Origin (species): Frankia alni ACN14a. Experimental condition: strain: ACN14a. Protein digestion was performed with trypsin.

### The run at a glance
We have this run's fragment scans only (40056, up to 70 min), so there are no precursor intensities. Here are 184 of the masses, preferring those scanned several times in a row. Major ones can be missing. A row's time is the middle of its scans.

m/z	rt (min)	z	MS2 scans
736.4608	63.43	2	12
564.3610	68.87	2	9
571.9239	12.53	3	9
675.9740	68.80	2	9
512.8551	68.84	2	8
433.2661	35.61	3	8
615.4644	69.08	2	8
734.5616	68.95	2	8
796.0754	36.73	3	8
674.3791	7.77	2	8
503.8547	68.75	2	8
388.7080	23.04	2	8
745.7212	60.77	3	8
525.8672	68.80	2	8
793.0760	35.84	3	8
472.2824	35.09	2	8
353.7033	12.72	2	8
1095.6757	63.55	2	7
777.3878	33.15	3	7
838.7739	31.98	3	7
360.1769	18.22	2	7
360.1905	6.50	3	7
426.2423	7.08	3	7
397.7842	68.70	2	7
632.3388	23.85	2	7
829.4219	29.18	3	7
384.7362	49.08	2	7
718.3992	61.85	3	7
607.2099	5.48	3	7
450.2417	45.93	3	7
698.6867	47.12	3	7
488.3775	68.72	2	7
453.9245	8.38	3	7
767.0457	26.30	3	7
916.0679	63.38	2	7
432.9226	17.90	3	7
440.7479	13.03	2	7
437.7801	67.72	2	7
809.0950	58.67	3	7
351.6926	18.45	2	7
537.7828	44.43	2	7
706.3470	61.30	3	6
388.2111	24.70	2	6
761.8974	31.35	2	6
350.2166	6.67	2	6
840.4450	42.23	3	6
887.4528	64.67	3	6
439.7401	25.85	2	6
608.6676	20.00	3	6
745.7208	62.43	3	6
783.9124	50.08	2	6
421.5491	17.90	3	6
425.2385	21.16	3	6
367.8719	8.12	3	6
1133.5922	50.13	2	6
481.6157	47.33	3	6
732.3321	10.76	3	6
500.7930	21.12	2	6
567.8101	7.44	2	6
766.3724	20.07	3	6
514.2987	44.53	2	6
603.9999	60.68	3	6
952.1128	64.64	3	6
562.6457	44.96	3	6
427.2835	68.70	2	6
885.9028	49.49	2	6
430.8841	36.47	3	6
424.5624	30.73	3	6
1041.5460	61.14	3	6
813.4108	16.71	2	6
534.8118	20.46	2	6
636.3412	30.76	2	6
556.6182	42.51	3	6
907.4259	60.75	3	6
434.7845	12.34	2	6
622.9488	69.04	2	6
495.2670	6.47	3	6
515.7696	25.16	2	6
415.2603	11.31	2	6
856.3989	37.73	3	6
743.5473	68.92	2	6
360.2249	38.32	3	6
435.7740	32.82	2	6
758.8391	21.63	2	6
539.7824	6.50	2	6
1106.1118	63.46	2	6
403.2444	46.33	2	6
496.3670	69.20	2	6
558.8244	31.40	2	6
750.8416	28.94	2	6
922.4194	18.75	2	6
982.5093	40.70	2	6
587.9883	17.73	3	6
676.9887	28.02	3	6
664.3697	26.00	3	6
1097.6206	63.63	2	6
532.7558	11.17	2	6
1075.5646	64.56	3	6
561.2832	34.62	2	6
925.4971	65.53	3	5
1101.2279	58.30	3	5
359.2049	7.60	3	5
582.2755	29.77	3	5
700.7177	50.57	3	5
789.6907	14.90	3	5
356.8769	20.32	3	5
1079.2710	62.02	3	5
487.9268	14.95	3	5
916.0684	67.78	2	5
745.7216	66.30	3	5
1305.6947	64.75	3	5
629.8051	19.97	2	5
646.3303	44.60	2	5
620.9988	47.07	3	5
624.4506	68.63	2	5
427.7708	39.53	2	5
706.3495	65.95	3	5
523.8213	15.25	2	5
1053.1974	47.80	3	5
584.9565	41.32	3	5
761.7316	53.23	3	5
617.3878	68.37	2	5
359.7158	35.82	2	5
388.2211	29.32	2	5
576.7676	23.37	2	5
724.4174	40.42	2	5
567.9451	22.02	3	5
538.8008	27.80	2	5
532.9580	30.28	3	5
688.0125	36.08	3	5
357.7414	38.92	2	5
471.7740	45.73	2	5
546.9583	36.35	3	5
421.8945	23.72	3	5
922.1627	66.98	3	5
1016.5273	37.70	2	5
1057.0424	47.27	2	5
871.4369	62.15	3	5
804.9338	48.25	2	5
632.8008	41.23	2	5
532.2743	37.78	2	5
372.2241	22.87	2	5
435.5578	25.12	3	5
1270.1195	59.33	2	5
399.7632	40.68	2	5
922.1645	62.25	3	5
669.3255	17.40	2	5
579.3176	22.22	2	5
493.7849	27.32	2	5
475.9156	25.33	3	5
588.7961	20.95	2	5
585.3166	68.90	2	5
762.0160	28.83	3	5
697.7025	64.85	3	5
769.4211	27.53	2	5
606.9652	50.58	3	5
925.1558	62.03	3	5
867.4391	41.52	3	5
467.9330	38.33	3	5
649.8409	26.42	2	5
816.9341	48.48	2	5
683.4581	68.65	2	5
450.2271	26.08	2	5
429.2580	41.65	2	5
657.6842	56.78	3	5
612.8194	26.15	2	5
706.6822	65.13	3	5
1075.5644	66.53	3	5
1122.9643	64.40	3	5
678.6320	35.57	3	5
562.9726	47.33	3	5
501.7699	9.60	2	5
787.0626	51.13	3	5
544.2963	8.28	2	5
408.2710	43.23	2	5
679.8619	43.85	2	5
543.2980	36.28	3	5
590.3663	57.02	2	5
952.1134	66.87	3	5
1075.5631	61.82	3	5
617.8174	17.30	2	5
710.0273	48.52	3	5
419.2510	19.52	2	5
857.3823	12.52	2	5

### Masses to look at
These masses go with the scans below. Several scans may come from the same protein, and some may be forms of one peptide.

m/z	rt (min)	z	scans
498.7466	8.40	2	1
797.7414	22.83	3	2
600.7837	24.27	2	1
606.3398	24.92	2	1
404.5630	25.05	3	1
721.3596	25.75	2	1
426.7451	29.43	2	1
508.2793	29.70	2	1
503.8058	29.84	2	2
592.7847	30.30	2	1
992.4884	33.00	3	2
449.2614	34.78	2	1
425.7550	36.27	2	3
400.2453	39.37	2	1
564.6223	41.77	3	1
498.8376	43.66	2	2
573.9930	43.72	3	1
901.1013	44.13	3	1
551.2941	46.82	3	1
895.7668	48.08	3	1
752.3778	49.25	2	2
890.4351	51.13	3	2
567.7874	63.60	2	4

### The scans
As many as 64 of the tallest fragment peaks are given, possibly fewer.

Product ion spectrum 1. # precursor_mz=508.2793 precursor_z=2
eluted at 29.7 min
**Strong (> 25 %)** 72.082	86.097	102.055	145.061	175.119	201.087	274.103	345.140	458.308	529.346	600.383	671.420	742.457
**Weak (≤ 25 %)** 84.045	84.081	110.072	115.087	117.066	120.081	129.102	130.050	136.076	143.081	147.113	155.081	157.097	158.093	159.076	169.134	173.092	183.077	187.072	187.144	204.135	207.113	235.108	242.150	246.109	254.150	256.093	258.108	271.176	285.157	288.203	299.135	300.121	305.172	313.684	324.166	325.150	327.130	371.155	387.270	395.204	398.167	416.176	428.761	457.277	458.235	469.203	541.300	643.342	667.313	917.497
Peptide call: SGEAAAAAVLR, probability 99%
Source protein: Coproporphyrinogen III oxidase (hemG, Q0RNY4)
Ions assigned:
* 72.082 = imm(V)
* 84.045 = imm(E-H2O)
* 86.097 = imm(L/I)
* 102.055 = imm(E)
* 115.087 = int AA-CO
* 117.066 = a2+
* 143.081 = int AA
* 145.061 = b2+
* 158.093 = y1-NH3+
* 159.076 = int GE-CO
* 173.092 = int EA-CO
* 175.119 = y1+
* 183.077 = int EA-H2O
* 187.072 = int GE
* 201.087 = int EA
* 242.150 = int AAV
* 246.109 = a3+
* 256.093 = b3-H2O+
* 258.108 = int GEA
* 271.176 = y2-NH3+
* 274.103 = b3+
* 285.157 = int AAAA
* 288.203 = y2+
* 327.130 = b4-H2O+
* 345.140 = b4+
* 387.270 = y3+
* 398.167 = b5-H2O+
* 416.176 = b5+
* 458.308 = y4+
* 469.203 = b6-H2O+
* 529.346 = y5+
* 600.383 = y6+
* 671.420 = y7+
* 742.457 = y8+

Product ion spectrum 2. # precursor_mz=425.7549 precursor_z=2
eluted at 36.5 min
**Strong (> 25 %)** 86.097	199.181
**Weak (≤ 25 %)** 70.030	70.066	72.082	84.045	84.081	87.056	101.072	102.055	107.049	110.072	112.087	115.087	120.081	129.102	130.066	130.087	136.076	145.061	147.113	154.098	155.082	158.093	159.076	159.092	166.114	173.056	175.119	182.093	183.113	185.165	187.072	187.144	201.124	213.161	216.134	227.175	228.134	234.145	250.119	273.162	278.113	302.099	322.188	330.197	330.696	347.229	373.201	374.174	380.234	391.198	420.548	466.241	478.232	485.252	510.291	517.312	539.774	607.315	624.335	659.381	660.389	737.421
Peptide call: LLNYLSK, probability 99%
Source protein: Small ribosomal subunit protein uS15 (rpsO, Q0RDT0)
Ions assigned:
* 84.081 = imm(K-NH3)
* 86.097 = imm(L/I)
* 87.056 = imm(N)
* 129.102 = y1-H2O+
* 130.087 = y1-NH3+
* 136.076 = imm(Y)
* 147.113 = y1+
* 183.113 = int LS-H2O
* 199.181 = a2+
* 201.124 = int LS
* 216.134 = y2-H2O+
* 227.175 = b2+
* 228.134 = int LN
* 234.145 = y2+
* 250.119 = int NY-CO
* 278.113 = int NY
* 347.229 = y3+
* 391.198 = int LNY
* 478.232 = int NYLS
* 510.291 = y4+
* 607.315 = y5-NH3+
* 624.335 = y5+
* 737.421 = y6+

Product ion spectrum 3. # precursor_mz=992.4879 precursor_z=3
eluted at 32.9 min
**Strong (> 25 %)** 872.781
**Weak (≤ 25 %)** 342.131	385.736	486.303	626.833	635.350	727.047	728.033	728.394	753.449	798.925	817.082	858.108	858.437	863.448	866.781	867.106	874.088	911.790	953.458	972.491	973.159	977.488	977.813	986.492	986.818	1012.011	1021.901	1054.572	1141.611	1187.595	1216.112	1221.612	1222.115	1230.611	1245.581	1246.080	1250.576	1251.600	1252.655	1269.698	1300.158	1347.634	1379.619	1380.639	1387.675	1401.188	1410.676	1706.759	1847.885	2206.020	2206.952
Peptide call: none found

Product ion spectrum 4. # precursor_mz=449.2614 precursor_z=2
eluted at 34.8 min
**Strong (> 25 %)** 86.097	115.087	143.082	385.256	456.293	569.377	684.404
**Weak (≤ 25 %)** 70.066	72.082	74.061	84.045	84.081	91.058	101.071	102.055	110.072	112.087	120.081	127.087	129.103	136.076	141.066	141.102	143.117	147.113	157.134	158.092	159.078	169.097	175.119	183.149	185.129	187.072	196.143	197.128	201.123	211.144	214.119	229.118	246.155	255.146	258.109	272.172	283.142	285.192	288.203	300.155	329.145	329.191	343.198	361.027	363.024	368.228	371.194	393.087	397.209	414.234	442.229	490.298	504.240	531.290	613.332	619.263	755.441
Peptide call: AAADLALPR, probability 99%
Source protein: Coproporphyrinogen III oxidase (hemG, Q0RNY4)
Ions assigned:
* 70.066 = imm(P)
* 86.097 = imm(L/I)
* 112.087 = imm(R-NH3)
* 115.087 = a2+
* 143.082 = b2+
* 157.134 = int LA-CO
* 158.092 = y1-NH3+
* 159.078 = int AD-CO
* 175.119 = y1+
* 183.149 = int LP-CO
* 185.129 = int LA
* 187.072 = int AD
* 201.123 = int DL-CO
* 211.144 = int LP
* 214.119 = b3+
* 229.118 = int DL
* 255.146 = y2-NH3+
* 258.109 = int AAD
* 272.172 = y2+
* 285.192 = y5++
* 300.155 = int ADL
* 329.145 = b4+
* 368.228 = y3-NH3+
* 371.194 = int AADL
* 385.256 = y3+
* 414.234 = a5+
* 442.229 = b5+
* 456.293 = y4+
* 569.377 = y5+
* 684.404 = y6+
* 755.441 = y7+

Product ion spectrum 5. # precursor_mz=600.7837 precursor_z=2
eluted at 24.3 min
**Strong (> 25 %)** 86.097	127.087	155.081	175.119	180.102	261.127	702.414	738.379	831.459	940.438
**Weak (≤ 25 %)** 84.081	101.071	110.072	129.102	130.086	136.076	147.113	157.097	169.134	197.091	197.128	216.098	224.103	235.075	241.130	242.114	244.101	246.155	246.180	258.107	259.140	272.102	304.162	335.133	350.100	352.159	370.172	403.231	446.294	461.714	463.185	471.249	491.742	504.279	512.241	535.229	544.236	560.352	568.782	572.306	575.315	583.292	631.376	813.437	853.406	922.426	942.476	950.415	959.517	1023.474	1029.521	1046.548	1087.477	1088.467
Peptide call: IM[+15.9949]SDYATVER, probability 99%
Source protein: Small ribosomal subunit protein uS15 (rpsO, Q0RDT0)
Ions assigned:
* 86.097 = imm(L/I)
* 136.076 = imm(Y)
* 175.119 = y1+
* 197.128 = b2-CH4SO+
* 235.075 = int M[+15.9949]S
* 261.127 = b2+
* 304.162 = y2+
* 350.100 = int M[+15.9949]SD
* 403.231 = y3+
* 461.714 = y8-H2O++
* 463.185 = b4+
* 504.279 = y4+
* 512.241 = y9-CH4SO++
* 535.229 = y9-H2O++
* 544.236 = y9++
* 568.782 = precursor-CH4SO++
* 575.315 = y5+
* 738.379 = y6+
* 853.406 = y7+
* 922.426 = y8-H2O+
* 940.438 = y8+
* 1023.474 = y9-CH4SO+
* 1087.477 = y9+

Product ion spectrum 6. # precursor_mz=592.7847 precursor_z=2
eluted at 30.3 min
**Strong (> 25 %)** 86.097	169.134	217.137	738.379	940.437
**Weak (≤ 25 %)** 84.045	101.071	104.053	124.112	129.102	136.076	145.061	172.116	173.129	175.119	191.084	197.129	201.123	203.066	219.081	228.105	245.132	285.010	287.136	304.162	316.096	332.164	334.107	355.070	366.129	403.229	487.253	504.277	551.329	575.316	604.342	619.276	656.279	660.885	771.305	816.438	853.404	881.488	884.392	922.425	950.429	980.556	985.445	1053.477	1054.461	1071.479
Against scan 5, the neutral mass is about 16.00 Da lighter. Recurring here: that scan's y1+, y2+, y3+, y4+, y5+, y6+, y7+ and y8+. Shifted by that mass: scan 5's b2+ to 245.132, y9+ to 1071.479.
Peptide call: IMSDYATVER, probability 99%
Source protein: Small ribosomal subunit protein uS15 (rpsO, Q0RDT0)
Ions assigned:
* 84.045 = imm(E-H2O)
* 86.097 = imm(L/I)
* 104.053 = imm(M)
* 136.076 = imm(Y)
* 173.129 = int TV-CO
* 175.119 = y1+
* 191.084 = int MS-CO
* 201.123 = int TV
* 203.066 = int SD
* 217.137 = a2+
* 219.081 = int MS
* 245.132 = b2+
* 287.136 = y2-NH3+
* 304.162 = y2+
* 316.096 = int MSD-H2O
* 332.164 = b3+
* 334.107 = int MSD
* 366.129 = int SDY
* 403.229 = y3+
* 487.253 = y4-NH3+
* 504.277 = y4+
* 575.316 = y5+
* 738.379 = y6+
* 853.404 = y7+
* 922.425 = y8-H2O+
* 940.437 = y8+
* 1053.477 = y9-H2O+
* 1054.461 = y9-NH3+
* 1071.479 = y9+

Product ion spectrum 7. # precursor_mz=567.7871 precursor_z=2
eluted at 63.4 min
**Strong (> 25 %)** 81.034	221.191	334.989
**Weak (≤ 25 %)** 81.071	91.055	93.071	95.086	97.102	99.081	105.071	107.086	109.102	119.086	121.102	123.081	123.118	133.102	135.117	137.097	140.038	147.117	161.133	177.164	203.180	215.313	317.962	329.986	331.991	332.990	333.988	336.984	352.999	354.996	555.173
Peptide call: none found

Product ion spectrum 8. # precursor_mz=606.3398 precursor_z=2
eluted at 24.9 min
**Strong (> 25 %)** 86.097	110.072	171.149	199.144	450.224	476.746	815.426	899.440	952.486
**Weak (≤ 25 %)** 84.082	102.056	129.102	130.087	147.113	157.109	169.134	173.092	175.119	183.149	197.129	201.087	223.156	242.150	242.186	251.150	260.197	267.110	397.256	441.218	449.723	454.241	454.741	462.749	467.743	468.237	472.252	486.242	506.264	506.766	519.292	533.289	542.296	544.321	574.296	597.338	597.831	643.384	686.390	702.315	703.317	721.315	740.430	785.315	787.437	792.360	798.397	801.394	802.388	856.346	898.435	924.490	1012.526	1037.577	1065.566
Peptide call: RISDLTEHLK, probability 99%
Source protein: Small ribosomal subunit protein uS15 (rpsO, Q0RDT0)
Ions assigned:
* 84.082 = imm(K-NH3)
* 86.097 = imm(L/I)
* 102.056 = imm(E)
* 110.072 = imm(H)
* 129.102 = y1-H2O+
* 130.087 = y1-NH3+
* 147.113 = y1+
* 223.156 = int HL-CO
* 242.186 = y2-H2O+
* 251.150 = int HL
* 260.197 = y2+
* 267.110 = int EH
* 397.256 = y3+
* 454.241 = b4-H2O+
* 467.743 = b8-H2O++
* 468.237 = b8-NH3++
* 472.252 = b4+
* 476.746 = b8++
* 533.289 = b9++
* 597.338 = precursor-H2O++
* 597.831 = precursor-NH3++
* 686.390 = b6+
* 740.430 = y6+
* 787.437 = a7+
* 798.397 = b7-NH3+
* 815.426 = b7+
* 924.490 = a8+
* 952.486 = b8+
* 1037.577 = a9+
* 1065.566 = b9+

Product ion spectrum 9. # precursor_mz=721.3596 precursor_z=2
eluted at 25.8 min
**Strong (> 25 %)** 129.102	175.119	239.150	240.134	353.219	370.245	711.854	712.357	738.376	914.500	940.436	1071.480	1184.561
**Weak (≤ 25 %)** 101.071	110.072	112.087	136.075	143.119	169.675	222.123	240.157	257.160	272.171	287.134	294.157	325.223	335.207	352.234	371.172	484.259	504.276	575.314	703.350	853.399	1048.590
Peptide call: QKIMSDYATVER with an M+1 precursor, probability 99%
Source protein: Small ribosomal subunit protein uS15 (rpsO, Q0RDT0)
Ions assigned:
* 101.071 = a1+
* 112.087 = imm(R-NH3)
* 136.075 = imm(Y)
* 175.119 = y1+
* 239.150 = b2-H2O+
* 240.134 = b2-NH3+
* 257.160 = b2+
* 287.134 = y2-NH3+
* 352.234 = b3-H2O+
* 353.219 = b3-NH3+
* 370.245 = b3+
* 484.259 = b4-NH3+
* 504.276 = y4+
* 575.314 = y5+
* 703.350 = b6+
* 711.854 = precursor-H2O++
* 712.357 = precursor-NH3++
* 738.376 = y6+
* 853.399 = y7+
* 940.436 = y8+
* 1071.480 = y9+
* 1184.561 = y10+

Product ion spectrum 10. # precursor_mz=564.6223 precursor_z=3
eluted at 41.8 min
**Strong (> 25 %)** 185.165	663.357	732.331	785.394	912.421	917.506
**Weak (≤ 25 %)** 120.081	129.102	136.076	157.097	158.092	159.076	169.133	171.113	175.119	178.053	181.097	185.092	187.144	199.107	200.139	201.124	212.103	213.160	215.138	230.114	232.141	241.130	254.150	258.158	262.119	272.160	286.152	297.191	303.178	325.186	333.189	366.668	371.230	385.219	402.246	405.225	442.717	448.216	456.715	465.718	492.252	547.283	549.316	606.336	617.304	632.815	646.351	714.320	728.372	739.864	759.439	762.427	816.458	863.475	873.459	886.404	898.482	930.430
Peptide call: TRFPDDPTVGGFVGAR, probability 99%
Source protein: Coproporphyrinogen III oxidase (hemG, Q0RNY4)
Ions assigned:
* 120.081 = imm(F)
* 129.102 = int VG-CO
* 157.097 = int VG
* 158.092 = y1-NH3+
* 171.113 = int PT-CO
* 175.119 = y1+
* 181.097 = int PT-H2O
* 199.107 = int PT
* 201.124 = int TV
* 241.130 = b2-NH3+
* 258.158 = b2+
* 262.119 = int GGF
* 286.152 = y3-NH3+
* 303.178 = y3+
* 366.668 = b6++
* 385.219 = y4-NH3+
* 402.246 = y4+
* 405.225 = b3+
* 456.715 = b8-H2O++
* 465.718 = b8++
* 549.316 = y5+
* 606.336 = y6+
* 617.304 = b5+
* 663.357 = y7+
* 714.320 = b6-H2O+
* 732.331 = b6+
* 762.427 = y8+
* 863.475 = y9+
* 912.421 = b8-H2O+
* 930.430 = b8+
Likely also present: LVTGLVVDTGR, charge 2, m/z 565.33; its peaks: b2+ 213.160, y2+ 232.141, y3+ 333.189, b4+ 371.230, y4+ 448.216, y5+ 547.283, y6+ 646.351, y7+ 759.439, y8+ 816.458, y9+ 917.506

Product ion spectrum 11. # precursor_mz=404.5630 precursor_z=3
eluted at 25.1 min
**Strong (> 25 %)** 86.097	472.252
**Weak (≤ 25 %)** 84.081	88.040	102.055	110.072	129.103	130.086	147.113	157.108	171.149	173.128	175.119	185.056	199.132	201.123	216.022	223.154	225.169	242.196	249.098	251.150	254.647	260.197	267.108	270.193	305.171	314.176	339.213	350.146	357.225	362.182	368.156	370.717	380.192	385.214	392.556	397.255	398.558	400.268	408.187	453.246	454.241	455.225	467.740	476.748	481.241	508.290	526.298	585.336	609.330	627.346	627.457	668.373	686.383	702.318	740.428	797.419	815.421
The same neutral mass as scan 8, at another charge and at about the same time. The peaks in common include scan 8's b4+, b6+, b7+, b8++, y1+, y2+, y3+ and y6+.
Peptide call: RISDLTEHLK, probability 99%
Source protein: Small ribosomal subunit protein uS15 (rpsO, Q0RDT0)
Ions assigned:
* 84.081 = imm(K-NH3)
* 86.097 = imm(L/I)
* 88.040 = imm(D)
* 102.055 = imm(E)
* 110.072 = imm(H)
* 129.103 = y1-H2O+
* 130.086 = y1-NH3+
* 147.113 = y1+
* 173.128 = int IS-CO
* 199.132 = y3++
* 201.123 = int IS
* 223.154 = int HL-CO
* 242.196 = a2+
* 249.098 = int EH-H2O
* 251.150 = int HL
* 254.647 = y4-H2O++
* 260.197 = y2+
* 267.108 = int EH
* 270.193 = b2+
* 305.171 = y5-H2O++
* 314.176 = y5++
* 339.213 = b3-H2O+
* 350.146 = int TEH-H2O
* 357.225 = b3+
* 362.182 = int EHL-H2O
* 368.156 = int TEH
* 370.717 = y6++
* 380.192 = int EHL
* 397.255 = y3+
* 398.558 = precursor-H2O+++
* 454.241 = b4-H2O+
* 455.225 = b4-NH3+
* 467.740 = b8-H2O++
* 472.252 = b4+
* 476.748 = b8++
* 481.241 = int LTEH
* 508.290 = y4-H2O+
* 526.298 = y4+
* 585.336 = b5+
* 609.330 = y5-H2O+
* 627.346 = y5+
* 668.373 = b6-H2O+
* 686.383 = b6+
* 740.428 = y6+
* 797.419 = b7-H2O+
* 815.421 = b7+

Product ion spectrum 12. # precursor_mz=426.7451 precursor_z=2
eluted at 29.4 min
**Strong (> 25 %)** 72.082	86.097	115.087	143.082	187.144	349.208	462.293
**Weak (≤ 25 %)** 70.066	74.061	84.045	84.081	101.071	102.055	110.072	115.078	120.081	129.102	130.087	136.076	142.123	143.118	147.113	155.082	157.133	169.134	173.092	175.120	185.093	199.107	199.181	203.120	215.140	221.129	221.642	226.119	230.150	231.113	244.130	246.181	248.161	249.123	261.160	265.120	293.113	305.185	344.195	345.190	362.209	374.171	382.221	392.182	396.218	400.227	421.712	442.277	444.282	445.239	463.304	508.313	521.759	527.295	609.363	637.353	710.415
Peptide call: AATFLTTK, probability 99%
Source protein: Coproporphyrinogen III oxidase (hemG, Q0RNY4)
Ions assigned:
* 74.061 = imm(T)
* 84.081 = imm(K-NH3)
* 86.097 = imm(L/I)
* 115.087 = a2+
* 120.081 = imm(F)
* 129.102 = y1-H2O+
* 130.087 = y1-NH3+
* 143.082 = b2+
* 147.113 = y1+
* 155.082 = int AT-H2O
* 173.092 = int AT
* 187.144 = int LT-CO
* 215.140 = int LT
* 221.129 = int TF-CO
* 226.119 = b3-H2O+
* 230.150 = y2-H2O+
* 231.113 = int TF-H2O
* 244.130 = b3+
* 248.161 = y2+
* 249.123 = int TF
* 261.160 = int FL
* 305.185 = y5++
* 344.195 = int TFL-H2O
* 349.208 = y3+
* 362.209 = int TFL
* 382.221 = y7-H2O++
* 444.282 = y4-H2O+
* 462.293 = y4+
* 609.363 = y5+
* 710.415 = y6+

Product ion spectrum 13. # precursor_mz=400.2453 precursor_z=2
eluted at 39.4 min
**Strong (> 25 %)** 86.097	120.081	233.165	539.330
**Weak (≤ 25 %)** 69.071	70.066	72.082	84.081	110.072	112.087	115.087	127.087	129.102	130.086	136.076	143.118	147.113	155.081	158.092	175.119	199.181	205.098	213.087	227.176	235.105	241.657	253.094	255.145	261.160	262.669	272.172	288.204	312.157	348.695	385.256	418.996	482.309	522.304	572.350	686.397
Peptide call: IFGPLPR, probability 99%
Source protein: Membrane protein containing CBS domain (FRAAL2011, Q0RP73)
Ions assigned:
* 70.066 = imm(P)
* 86.097 = imm(L/I)
* 112.087 = imm(R-NH3)
* 120.081 = imm(F)
* 127.087 = int GP-CO
* 155.081 = int GP
* 158.092 = y1-NH3+
* 175.119 = y1+
* 205.098 = int FG
* 233.165 = a2+
* 241.657 = y4++
* 255.145 = y2-NH3+
* 261.160 = b2+
* 272.172 = y2+
* 385.256 = y3+
* 482.309 = y4+
* 522.304 = y5-NH3+
* 539.330 = y5+
* 686.397 = y6+

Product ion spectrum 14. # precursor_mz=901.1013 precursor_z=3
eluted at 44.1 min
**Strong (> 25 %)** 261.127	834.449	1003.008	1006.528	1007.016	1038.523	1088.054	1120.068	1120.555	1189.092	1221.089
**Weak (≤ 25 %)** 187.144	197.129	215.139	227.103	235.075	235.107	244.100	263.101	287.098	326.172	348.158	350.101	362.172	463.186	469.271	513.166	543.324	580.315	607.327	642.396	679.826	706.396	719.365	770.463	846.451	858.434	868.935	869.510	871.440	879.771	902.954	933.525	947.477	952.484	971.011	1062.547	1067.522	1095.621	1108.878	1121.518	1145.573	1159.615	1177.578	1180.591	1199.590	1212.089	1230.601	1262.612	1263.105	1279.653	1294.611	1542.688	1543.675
Relative to scan 5, the neutral mass is about 1500.73 Da heavier. The peaks in common include that scan's b2+ and b4+. Moved by the same mass, divided by the ion's charge: scan 5's y9++ to 1294.611 (y23++ here).
Peptide call: IM[+15.9949]SDYATVERDTGSPEVQVAM[+15.9949]LTR, probability 99%
Source protein: Small ribosomal subunit protein uS15 (rpsO, Q0RDT0)
Ions assigned:
* 187.144 = int LT-CO
* 197.129 = b2-CH4SO+
* 215.139 = int LT
* 227.103 = int PE
* 235.075 = int M[+15.9949]S
* 235.107 = int YA
* 261.127 = b2+
* 326.172 = int PEV
* 348.158 = b3+
* 350.101 = int M[+15.9949]SD
* 463.186 = b4+
* 513.166 = int M[+15.9949]SDY
* 543.324 = y5-CH4SO+
* 580.315 = y10++
* 607.327 = y5+
* 642.396 = y6-CH4SO+
* 706.396 = y6+
* 834.449 = y7+
* 879.771 = precursor-CH4SO+++
* 902.954 = y16++
* 933.525 = y8+
* 952.484 = y17++
* 971.011 = y18-CH4SO++
* 1003.008 = y18++
* 1006.528 = y19-CH4SO++
* 1038.523 = y19++
* 1062.547 = y9+
* 1088.054 = y20-CH4SO++
* 1095.621 = y10-CH4SO+
* 1120.068 = y20++
* 1145.573 = y21-CH4SO++
* 1159.615 = y10+
* 1177.578 = y21++
* 1189.092 = y22-CH4SO++
* 1212.089 = y22-H2O++
* 1221.089 = y22++
* 1262.612 = y23-CH4SO++
* 1263.105 = y23-CH4SO++ isotope
* 1294.611 = y23++
* 1542.688 = b14+

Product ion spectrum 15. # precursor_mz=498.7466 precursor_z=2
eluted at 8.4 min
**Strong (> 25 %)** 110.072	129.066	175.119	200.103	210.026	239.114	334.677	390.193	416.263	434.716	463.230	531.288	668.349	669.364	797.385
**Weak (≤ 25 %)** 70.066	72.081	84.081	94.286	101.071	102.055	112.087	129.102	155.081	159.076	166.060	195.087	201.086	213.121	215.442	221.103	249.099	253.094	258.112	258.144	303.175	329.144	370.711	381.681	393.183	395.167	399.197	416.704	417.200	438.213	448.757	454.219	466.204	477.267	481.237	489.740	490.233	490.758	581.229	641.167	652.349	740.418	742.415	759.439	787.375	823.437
Peptide call: AGAEHDLQR, probability 99%
Source protein: Coproporphyrinogen III oxidase (hemG, Q0RNY4)
Ions assigned:
* 101.071 = a2+
* 102.055 = imm(E)
* 110.072 = imm(H)
* 112.087 = imm(R-NH3)
* 129.066 = b2+
* 175.119 = y1+
* 200.103 = b3+
* 201.086 = int AE
* 253.094 = int HD
* 303.175 = y2+
* 329.144 = b4+
* 334.677 = y5++
* 390.193 = y6-H2O++
* 395.167 = int GAEH
* 399.197 = y6++
* 416.263 = y3+
* 434.716 = y7++
* 454.219 = y8-H2O++
* 463.230 = y8++
* 466.204 = b5+
* 489.740 = precursor-H2O++
* 490.233 = precursor-NH3++
* 531.288 = y4+
* 581.229 = b6+
* 668.349 = y5+
* 797.385 = y6+

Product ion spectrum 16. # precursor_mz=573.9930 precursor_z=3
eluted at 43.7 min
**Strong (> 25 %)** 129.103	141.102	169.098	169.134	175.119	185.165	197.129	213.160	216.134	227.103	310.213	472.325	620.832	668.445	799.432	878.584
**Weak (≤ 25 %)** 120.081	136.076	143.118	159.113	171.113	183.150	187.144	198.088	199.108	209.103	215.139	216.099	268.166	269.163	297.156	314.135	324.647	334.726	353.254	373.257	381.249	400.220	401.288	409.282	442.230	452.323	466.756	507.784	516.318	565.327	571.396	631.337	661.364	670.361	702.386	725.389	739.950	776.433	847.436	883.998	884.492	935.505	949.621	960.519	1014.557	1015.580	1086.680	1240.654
Peptide call: APVLVPESKPADDLLR, probability 99%
Source protein: Membrane protein containing CBS domain (FRAAL2011, Q0RP73)
Ions assigned:
* 141.102 = a2+
* 169.098 = b2+
* 175.119 = y1+
* 268.166 = b3+
* 310.213 = int PVL
* 314.135 = int PES
* 353.254 = a4+
* 381.249 = b4+
* 400.220 = y7++
* 401.288 = y3+
* 409.282 = int PVLV
* 442.230 = int PESK
* 507.784 = y9++
* 516.318 = y4+
* 620.832 = y11++
* 631.337 = y5+
* 661.364 = y12-H2O++
* 670.361 = y12++
* 702.386 = y6+
* 799.432 = y7+
* 1014.557 = y9+
* 1240.654 = y11+

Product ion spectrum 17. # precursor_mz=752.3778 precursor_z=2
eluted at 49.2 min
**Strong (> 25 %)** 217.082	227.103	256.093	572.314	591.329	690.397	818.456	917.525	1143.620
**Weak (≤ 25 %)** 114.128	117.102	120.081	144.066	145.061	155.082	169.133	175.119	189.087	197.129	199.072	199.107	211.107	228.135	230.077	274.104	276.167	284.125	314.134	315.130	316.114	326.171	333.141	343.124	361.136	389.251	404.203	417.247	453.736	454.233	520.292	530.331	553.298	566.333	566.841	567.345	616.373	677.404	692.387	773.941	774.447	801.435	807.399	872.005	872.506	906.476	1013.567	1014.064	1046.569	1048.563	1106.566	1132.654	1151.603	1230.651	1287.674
Peptide call: DTGSPEVQVAMLTR, probability 99%
Source protein: Small ribosomal subunit protein uS15 (rpsO, Q0RDT0)
Ions assigned:
* 145.061 = int GS
* 175.119 = y1+
* 189.087 = a2+
* 199.072 = b2-H2O+
* 199.107 = int PE-CO
* 217.082 = b2+
* 227.103 = int PE
* 228.135 = int VQ
* 256.093 = b3-H2O+
* 274.104 = b3+
* 276.167 = y2+
* 314.134 = int SPE
* 326.171 = int PEV
* 333.141 = a4+
* 343.124 = b4-H2O+
* 361.136 = b4+
* 389.251 = y3+
* 454.233 = int PEVQ
* 520.292 = y4+
* 553.298 = int PEVQV
* 572.314 = y10++
* 591.329 = y5+
* 690.397 = y6+
* 801.435 = y7-NH3+
* 818.456 = y7+
* 917.525 = y8+
* 1046.569 = y9+
* 1143.620 = y10+
* 1230.651 = y11+
* 1287.674 = y12+

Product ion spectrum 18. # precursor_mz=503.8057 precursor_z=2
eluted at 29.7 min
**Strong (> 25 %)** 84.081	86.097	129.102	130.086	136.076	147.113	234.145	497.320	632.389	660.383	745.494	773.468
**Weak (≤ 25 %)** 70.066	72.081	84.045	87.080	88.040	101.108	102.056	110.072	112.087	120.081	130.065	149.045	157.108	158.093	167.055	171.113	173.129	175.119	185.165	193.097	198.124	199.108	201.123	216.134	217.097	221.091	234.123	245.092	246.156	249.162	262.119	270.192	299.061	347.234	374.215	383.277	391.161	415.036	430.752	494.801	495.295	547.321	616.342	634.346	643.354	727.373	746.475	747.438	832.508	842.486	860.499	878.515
Relative to scan 2, the neutral mass is about 156.10 Da heavier. The peaks in common include that scan's y1+ and y2+. Shifted by that mass: scan 2's b2+ to 383.277 (b3+ here).
Peptide call: RLLNYLSK, probability 99%
Source protein: Small ribosomal subunit protein uS15 (rpsO, Q0RDT0)
Ions assigned:
* 84.081 = imm(K-NH3)
* 86.097 = imm(L/I)
* 101.108 = imm(K)
* 112.087 = imm(R-NH3)
* 129.102 = y1-H2O+
* 130.086 = y1-NH3+
* 136.076 = imm(Y)
* 147.113 = y1+
* 173.129 = int LS-CO
* 201.123 = int LS
* 216.134 = y2-H2O+
* 234.145 = y2+
* 249.162 = b4++
* 270.192 = b2+
* 383.277 = b3+
* 430.752 = b7++
* 494.801 = precursor-H2O++
* 495.295 = precursor-NH3++
* 497.320 = b4+
* 632.389 = a5+
* 643.354 = b5-NH3+
* 660.383 = b5+
* 773.468 = b6+
* 832.508 = a7+
* 842.486 = b7-H2O+
* 860.499 = b7+

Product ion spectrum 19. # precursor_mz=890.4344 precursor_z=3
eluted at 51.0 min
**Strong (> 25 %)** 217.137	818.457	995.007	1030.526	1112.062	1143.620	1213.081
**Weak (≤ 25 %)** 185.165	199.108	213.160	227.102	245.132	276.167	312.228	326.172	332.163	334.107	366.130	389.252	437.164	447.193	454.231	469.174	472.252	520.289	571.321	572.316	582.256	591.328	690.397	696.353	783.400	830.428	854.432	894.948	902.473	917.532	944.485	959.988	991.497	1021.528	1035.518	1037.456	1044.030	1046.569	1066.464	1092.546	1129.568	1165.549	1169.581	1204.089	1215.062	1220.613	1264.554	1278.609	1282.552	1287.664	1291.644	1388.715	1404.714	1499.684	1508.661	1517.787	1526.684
Compared with scan 17, this peptide measures about 1165.54 Da heavier. Shared peaks include scan 17's y5+, y6+, y7+, y8+, y9+, y10+, y10++ and y12+. Shifted by that mass: scan 17's b4+ to 1526.684 (b14+ here).
Peptide call: IMSDYATVERDTGSPEVQVAMLTR, probability 99%
Source protein: Small ribosomal subunit protein uS15 (rpsO, Q0RDT0)
Ions assigned:
* 199.108 = int PE-CO
* 217.137 = a2+
* 227.102 = int PE
* 245.132 = b2+
* 276.167 = y2+
* 326.172 = int PEV
* 332.163 = b3+
* 334.107 = int MSD
* 366.130 = int SDY
* 389.252 = y3+
* 437.164 = int SDYA
* 447.193 = b4+
* 454.231 = int PEVQ
* 520.289 = y4+
* 572.316 = y10++
* 591.328 = y5+
* 690.397 = y6+
* 818.457 = y7+
* 830.428 = y15++
* 894.948 = y16++
* 917.532 = y8+
* 944.485 = y17++
* 995.007 = y18++
* 1021.528 = y19-H2O++
* 1030.526 = y19++
* 1046.569 = y9+
* 1112.062 = y20++
* 1143.620 = y10+
* 1169.581 = y21++
* 1204.089 = y22-H2O++
* 1213.081 = y22++
* 1264.554 = b11-NH3+
* 1278.609 = y23++
* 1287.664 = y12+
* 1388.715 = y13+
* 1508.661 = b14-H2O+
* 1526.684 = b14+

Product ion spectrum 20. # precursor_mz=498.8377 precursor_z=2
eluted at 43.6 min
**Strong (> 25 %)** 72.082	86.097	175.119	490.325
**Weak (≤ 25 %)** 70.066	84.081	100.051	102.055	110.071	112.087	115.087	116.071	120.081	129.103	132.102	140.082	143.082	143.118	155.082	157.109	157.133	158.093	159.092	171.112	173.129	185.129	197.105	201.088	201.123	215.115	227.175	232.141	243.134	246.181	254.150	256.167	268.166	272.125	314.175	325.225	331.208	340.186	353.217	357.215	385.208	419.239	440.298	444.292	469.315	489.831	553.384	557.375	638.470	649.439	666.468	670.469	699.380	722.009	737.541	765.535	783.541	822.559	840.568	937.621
Peptide call: RGLLLLVGR, probability 99%
Source protein: Small ribosomal subunit protein uS15 (rpsO, Q0RDT0)
Ions assigned:
* 72.082 = imm(V)
* 86.097 = imm(L/I)
* 112.087 = imm(R-NH3)
* 143.118 = int GL-CO
* 157.109 = y1-H2O+
* 158.093 = y1-NH3+
* 171.112 = int GL
* 175.119 = y1+
* 197.105 = b2-NH3+
* 215.115 = y2-NH3+
* 227.175 = int LL
* 232.141 = y2+
* 325.225 = b6-NH3++
* 331.208 = y3+
* 440.298 = b4+
* 444.292 = y4+
* 489.831 = precursor-H2O++
* 490.325 = precursor-NH3++
* 553.384 = b5+
* 557.375 = y5+
* 638.470 = a6+
* 649.439 = b6-NH3+
* 666.468 = b6+
* 670.469 = y6+
* 737.541 = a7+
* 765.535 = b7+
* 783.541 = y7+
* 822.559 = b8+
* 840.568 = y8+

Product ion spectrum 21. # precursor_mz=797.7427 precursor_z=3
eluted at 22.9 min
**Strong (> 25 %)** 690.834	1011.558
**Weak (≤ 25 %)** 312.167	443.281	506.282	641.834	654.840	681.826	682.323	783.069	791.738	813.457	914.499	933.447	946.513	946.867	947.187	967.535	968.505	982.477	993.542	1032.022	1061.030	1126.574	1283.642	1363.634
Peptide call: none found

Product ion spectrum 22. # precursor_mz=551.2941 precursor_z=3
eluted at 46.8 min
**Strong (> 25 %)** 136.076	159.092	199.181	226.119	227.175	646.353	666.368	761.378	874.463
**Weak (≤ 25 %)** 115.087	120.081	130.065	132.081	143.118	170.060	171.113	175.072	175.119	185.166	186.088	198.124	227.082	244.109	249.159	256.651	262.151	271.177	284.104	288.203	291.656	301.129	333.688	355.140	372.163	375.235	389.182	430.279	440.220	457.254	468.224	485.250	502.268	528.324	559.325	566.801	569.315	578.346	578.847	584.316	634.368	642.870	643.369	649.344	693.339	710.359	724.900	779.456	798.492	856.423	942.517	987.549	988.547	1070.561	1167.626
Peptide call: WGGALPQYLPGHLSR, probability 99%
Source protein: Coproporphyrinogen III oxidase (hemG, Q0RNY4)
Ions assigned:
* 136.076 = imm(Y)
* 159.092 = imm(W)
* 175.119 = y1+
* 186.088 = int GGA
* 198.124 = int PQ-CO
* 226.119 = int PQ
* 244.109 = b2+
* 256.651 = y4++
* 262.151 = y2+
* 301.129 = b3+
* 333.688 = y6++
* 372.163 = b4+
* 375.235 = y3+
* 389.182 = int PQY
* 457.254 = a5+
* 485.250 = b5+
* 502.268 = int LPQY
* 569.315 = y5+
* 584.316 = y10++
* 649.344 = y6-NH3+
* 666.368 = y6+
* 693.339 = b7-NH3+
* 710.359 = b7+
* 779.456 = y7+
* 942.517 = y8+
* 1167.626 = y10+

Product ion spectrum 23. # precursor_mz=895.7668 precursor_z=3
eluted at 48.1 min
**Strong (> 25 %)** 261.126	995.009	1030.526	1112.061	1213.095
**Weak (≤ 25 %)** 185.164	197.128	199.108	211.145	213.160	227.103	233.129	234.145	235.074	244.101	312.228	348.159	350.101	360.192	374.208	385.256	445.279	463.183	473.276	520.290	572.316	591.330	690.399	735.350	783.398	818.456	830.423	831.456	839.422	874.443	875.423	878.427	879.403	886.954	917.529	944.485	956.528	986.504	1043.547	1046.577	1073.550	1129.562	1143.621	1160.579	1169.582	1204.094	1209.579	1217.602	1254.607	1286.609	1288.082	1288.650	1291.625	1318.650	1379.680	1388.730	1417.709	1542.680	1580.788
Compared with scan 14, this peptide measures about 16.00 Da lighter. Shared peaks include that scan's b2+, b3+, b4+ and b14+. Moved by the same mass: scan 14's y5+ to 591.330, y6+ to 690.399, y7+ to 818.456, y8+ to 917.529, y10+ to 1143.621.
Peptide call: IM[+15.9949]SDYATVERDTGSPEVQVAMLTR, probability 99%
Source protein: Small ribosomal subunit protein uS15 (rpsO, Q0RDT0)
Ions assigned:
* 197.128 = b2-CH4SO+
* 199.108 = int PE-CO
* 227.103 = int PE
* 233.129 = a2+
* 235.074 = int M[+15.9949]S
* 261.126 = b2+
* 348.159 = b3+
* 350.101 = int M[+15.9949]SD
* 463.183 = b4+
* 520.290 = y4+
* 572.316 = y10++
* 591.330 = y5+
* 690.399 = y6+
* 818.456 = y7+
* 830.423 = y15++
* 879.403 = b8-H2O+
* 917.529 = y8+
* 944.485 = y17++
* 986.504 = y18-NH3++
* 995.009 = y18++
* 1030.526 = y19++
* 1046.577 = y9+
* 1112.061 = y20++
* 1143.621 = y10+
* 1160.579 = y21-H2O++
* 1169.582 = y21++
* 1204.094 = y22-H2O++
* 1213.095 = y22++
* 1254.607 = y23-CH4SO++
* 1286.609 = y23++
* 1388.730 = y13+
* 1542.680 = b14+

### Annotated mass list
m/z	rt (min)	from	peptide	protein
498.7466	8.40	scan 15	AGAEHDLQR	hemG
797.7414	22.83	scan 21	not assigned	-
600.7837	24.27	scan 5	IM[+15.9949]SDYATVER	rpsO
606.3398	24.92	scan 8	RISDLTEHLK	rpsO
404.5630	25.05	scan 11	RISDLTEHLK	rpsO
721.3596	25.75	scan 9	QKIMSDYATVER with an M+1 precursor	rpsO
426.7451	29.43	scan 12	AATFLTTK	hemG
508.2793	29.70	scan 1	SGEAAAAAVLR	hemG
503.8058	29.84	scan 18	RLLNYLSK	rpsO
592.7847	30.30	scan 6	IMSDYATVER	rpsO
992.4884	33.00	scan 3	not assigned	-
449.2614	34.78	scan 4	AAADLALPR	hemG
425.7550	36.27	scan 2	LLNYLSK	rpsO
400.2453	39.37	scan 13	IFGPLPR	Membrane protein containing CBS domain (Q0RP73)
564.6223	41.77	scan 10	TRFPDDPTVGGFVGAR	hemG
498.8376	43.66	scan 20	RGLLLLVGR	rpsO
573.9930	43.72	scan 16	APVLVPESKPADDLLR	Membrane protein containing CBS domain (Q0RP73)
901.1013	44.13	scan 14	IM[+15.9949]SDYATVERDTGSPEVQVAM[+15.9949]LTR	rpsO
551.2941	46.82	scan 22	WGGALPQYLPGHLSR	hemG
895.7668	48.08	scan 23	IM[+15.9949]SDYATVERDTGSPEVQVAMLTR	rpsO
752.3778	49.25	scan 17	DTGSPEVQVAMLTR	rpsO
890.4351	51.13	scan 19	IMSDYATVERDTGSPEVQVAMLTR	rpsO
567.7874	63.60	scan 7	not assigned	-

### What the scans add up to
- Scans 1, 4, 10, 12, 15 and 22: 6 peptides of Coproporphyrinogen III oxidase (hemG, Q0RNY4). These scans cover residues 123-147, 335-342, 361-369, 400-414 and 444-454 of its 495 residues.
- Scans 2, 5, 6, 8, 9, 11, 14, 17, 18, 19, 20 and 23: 8 peptides of Small ribosomal subunit protein uS15 (rpsO, Q0RDT0). These scans cover residues 9-44, 54-62 and 65-72 of its 89 residues.
- Scans 13 and 16: 2 peptides of Membrane protein containing CBS domain (FRAAL2011, Q0RP73). These scans cover residues 163-169 and 299-314 of its 477 residues.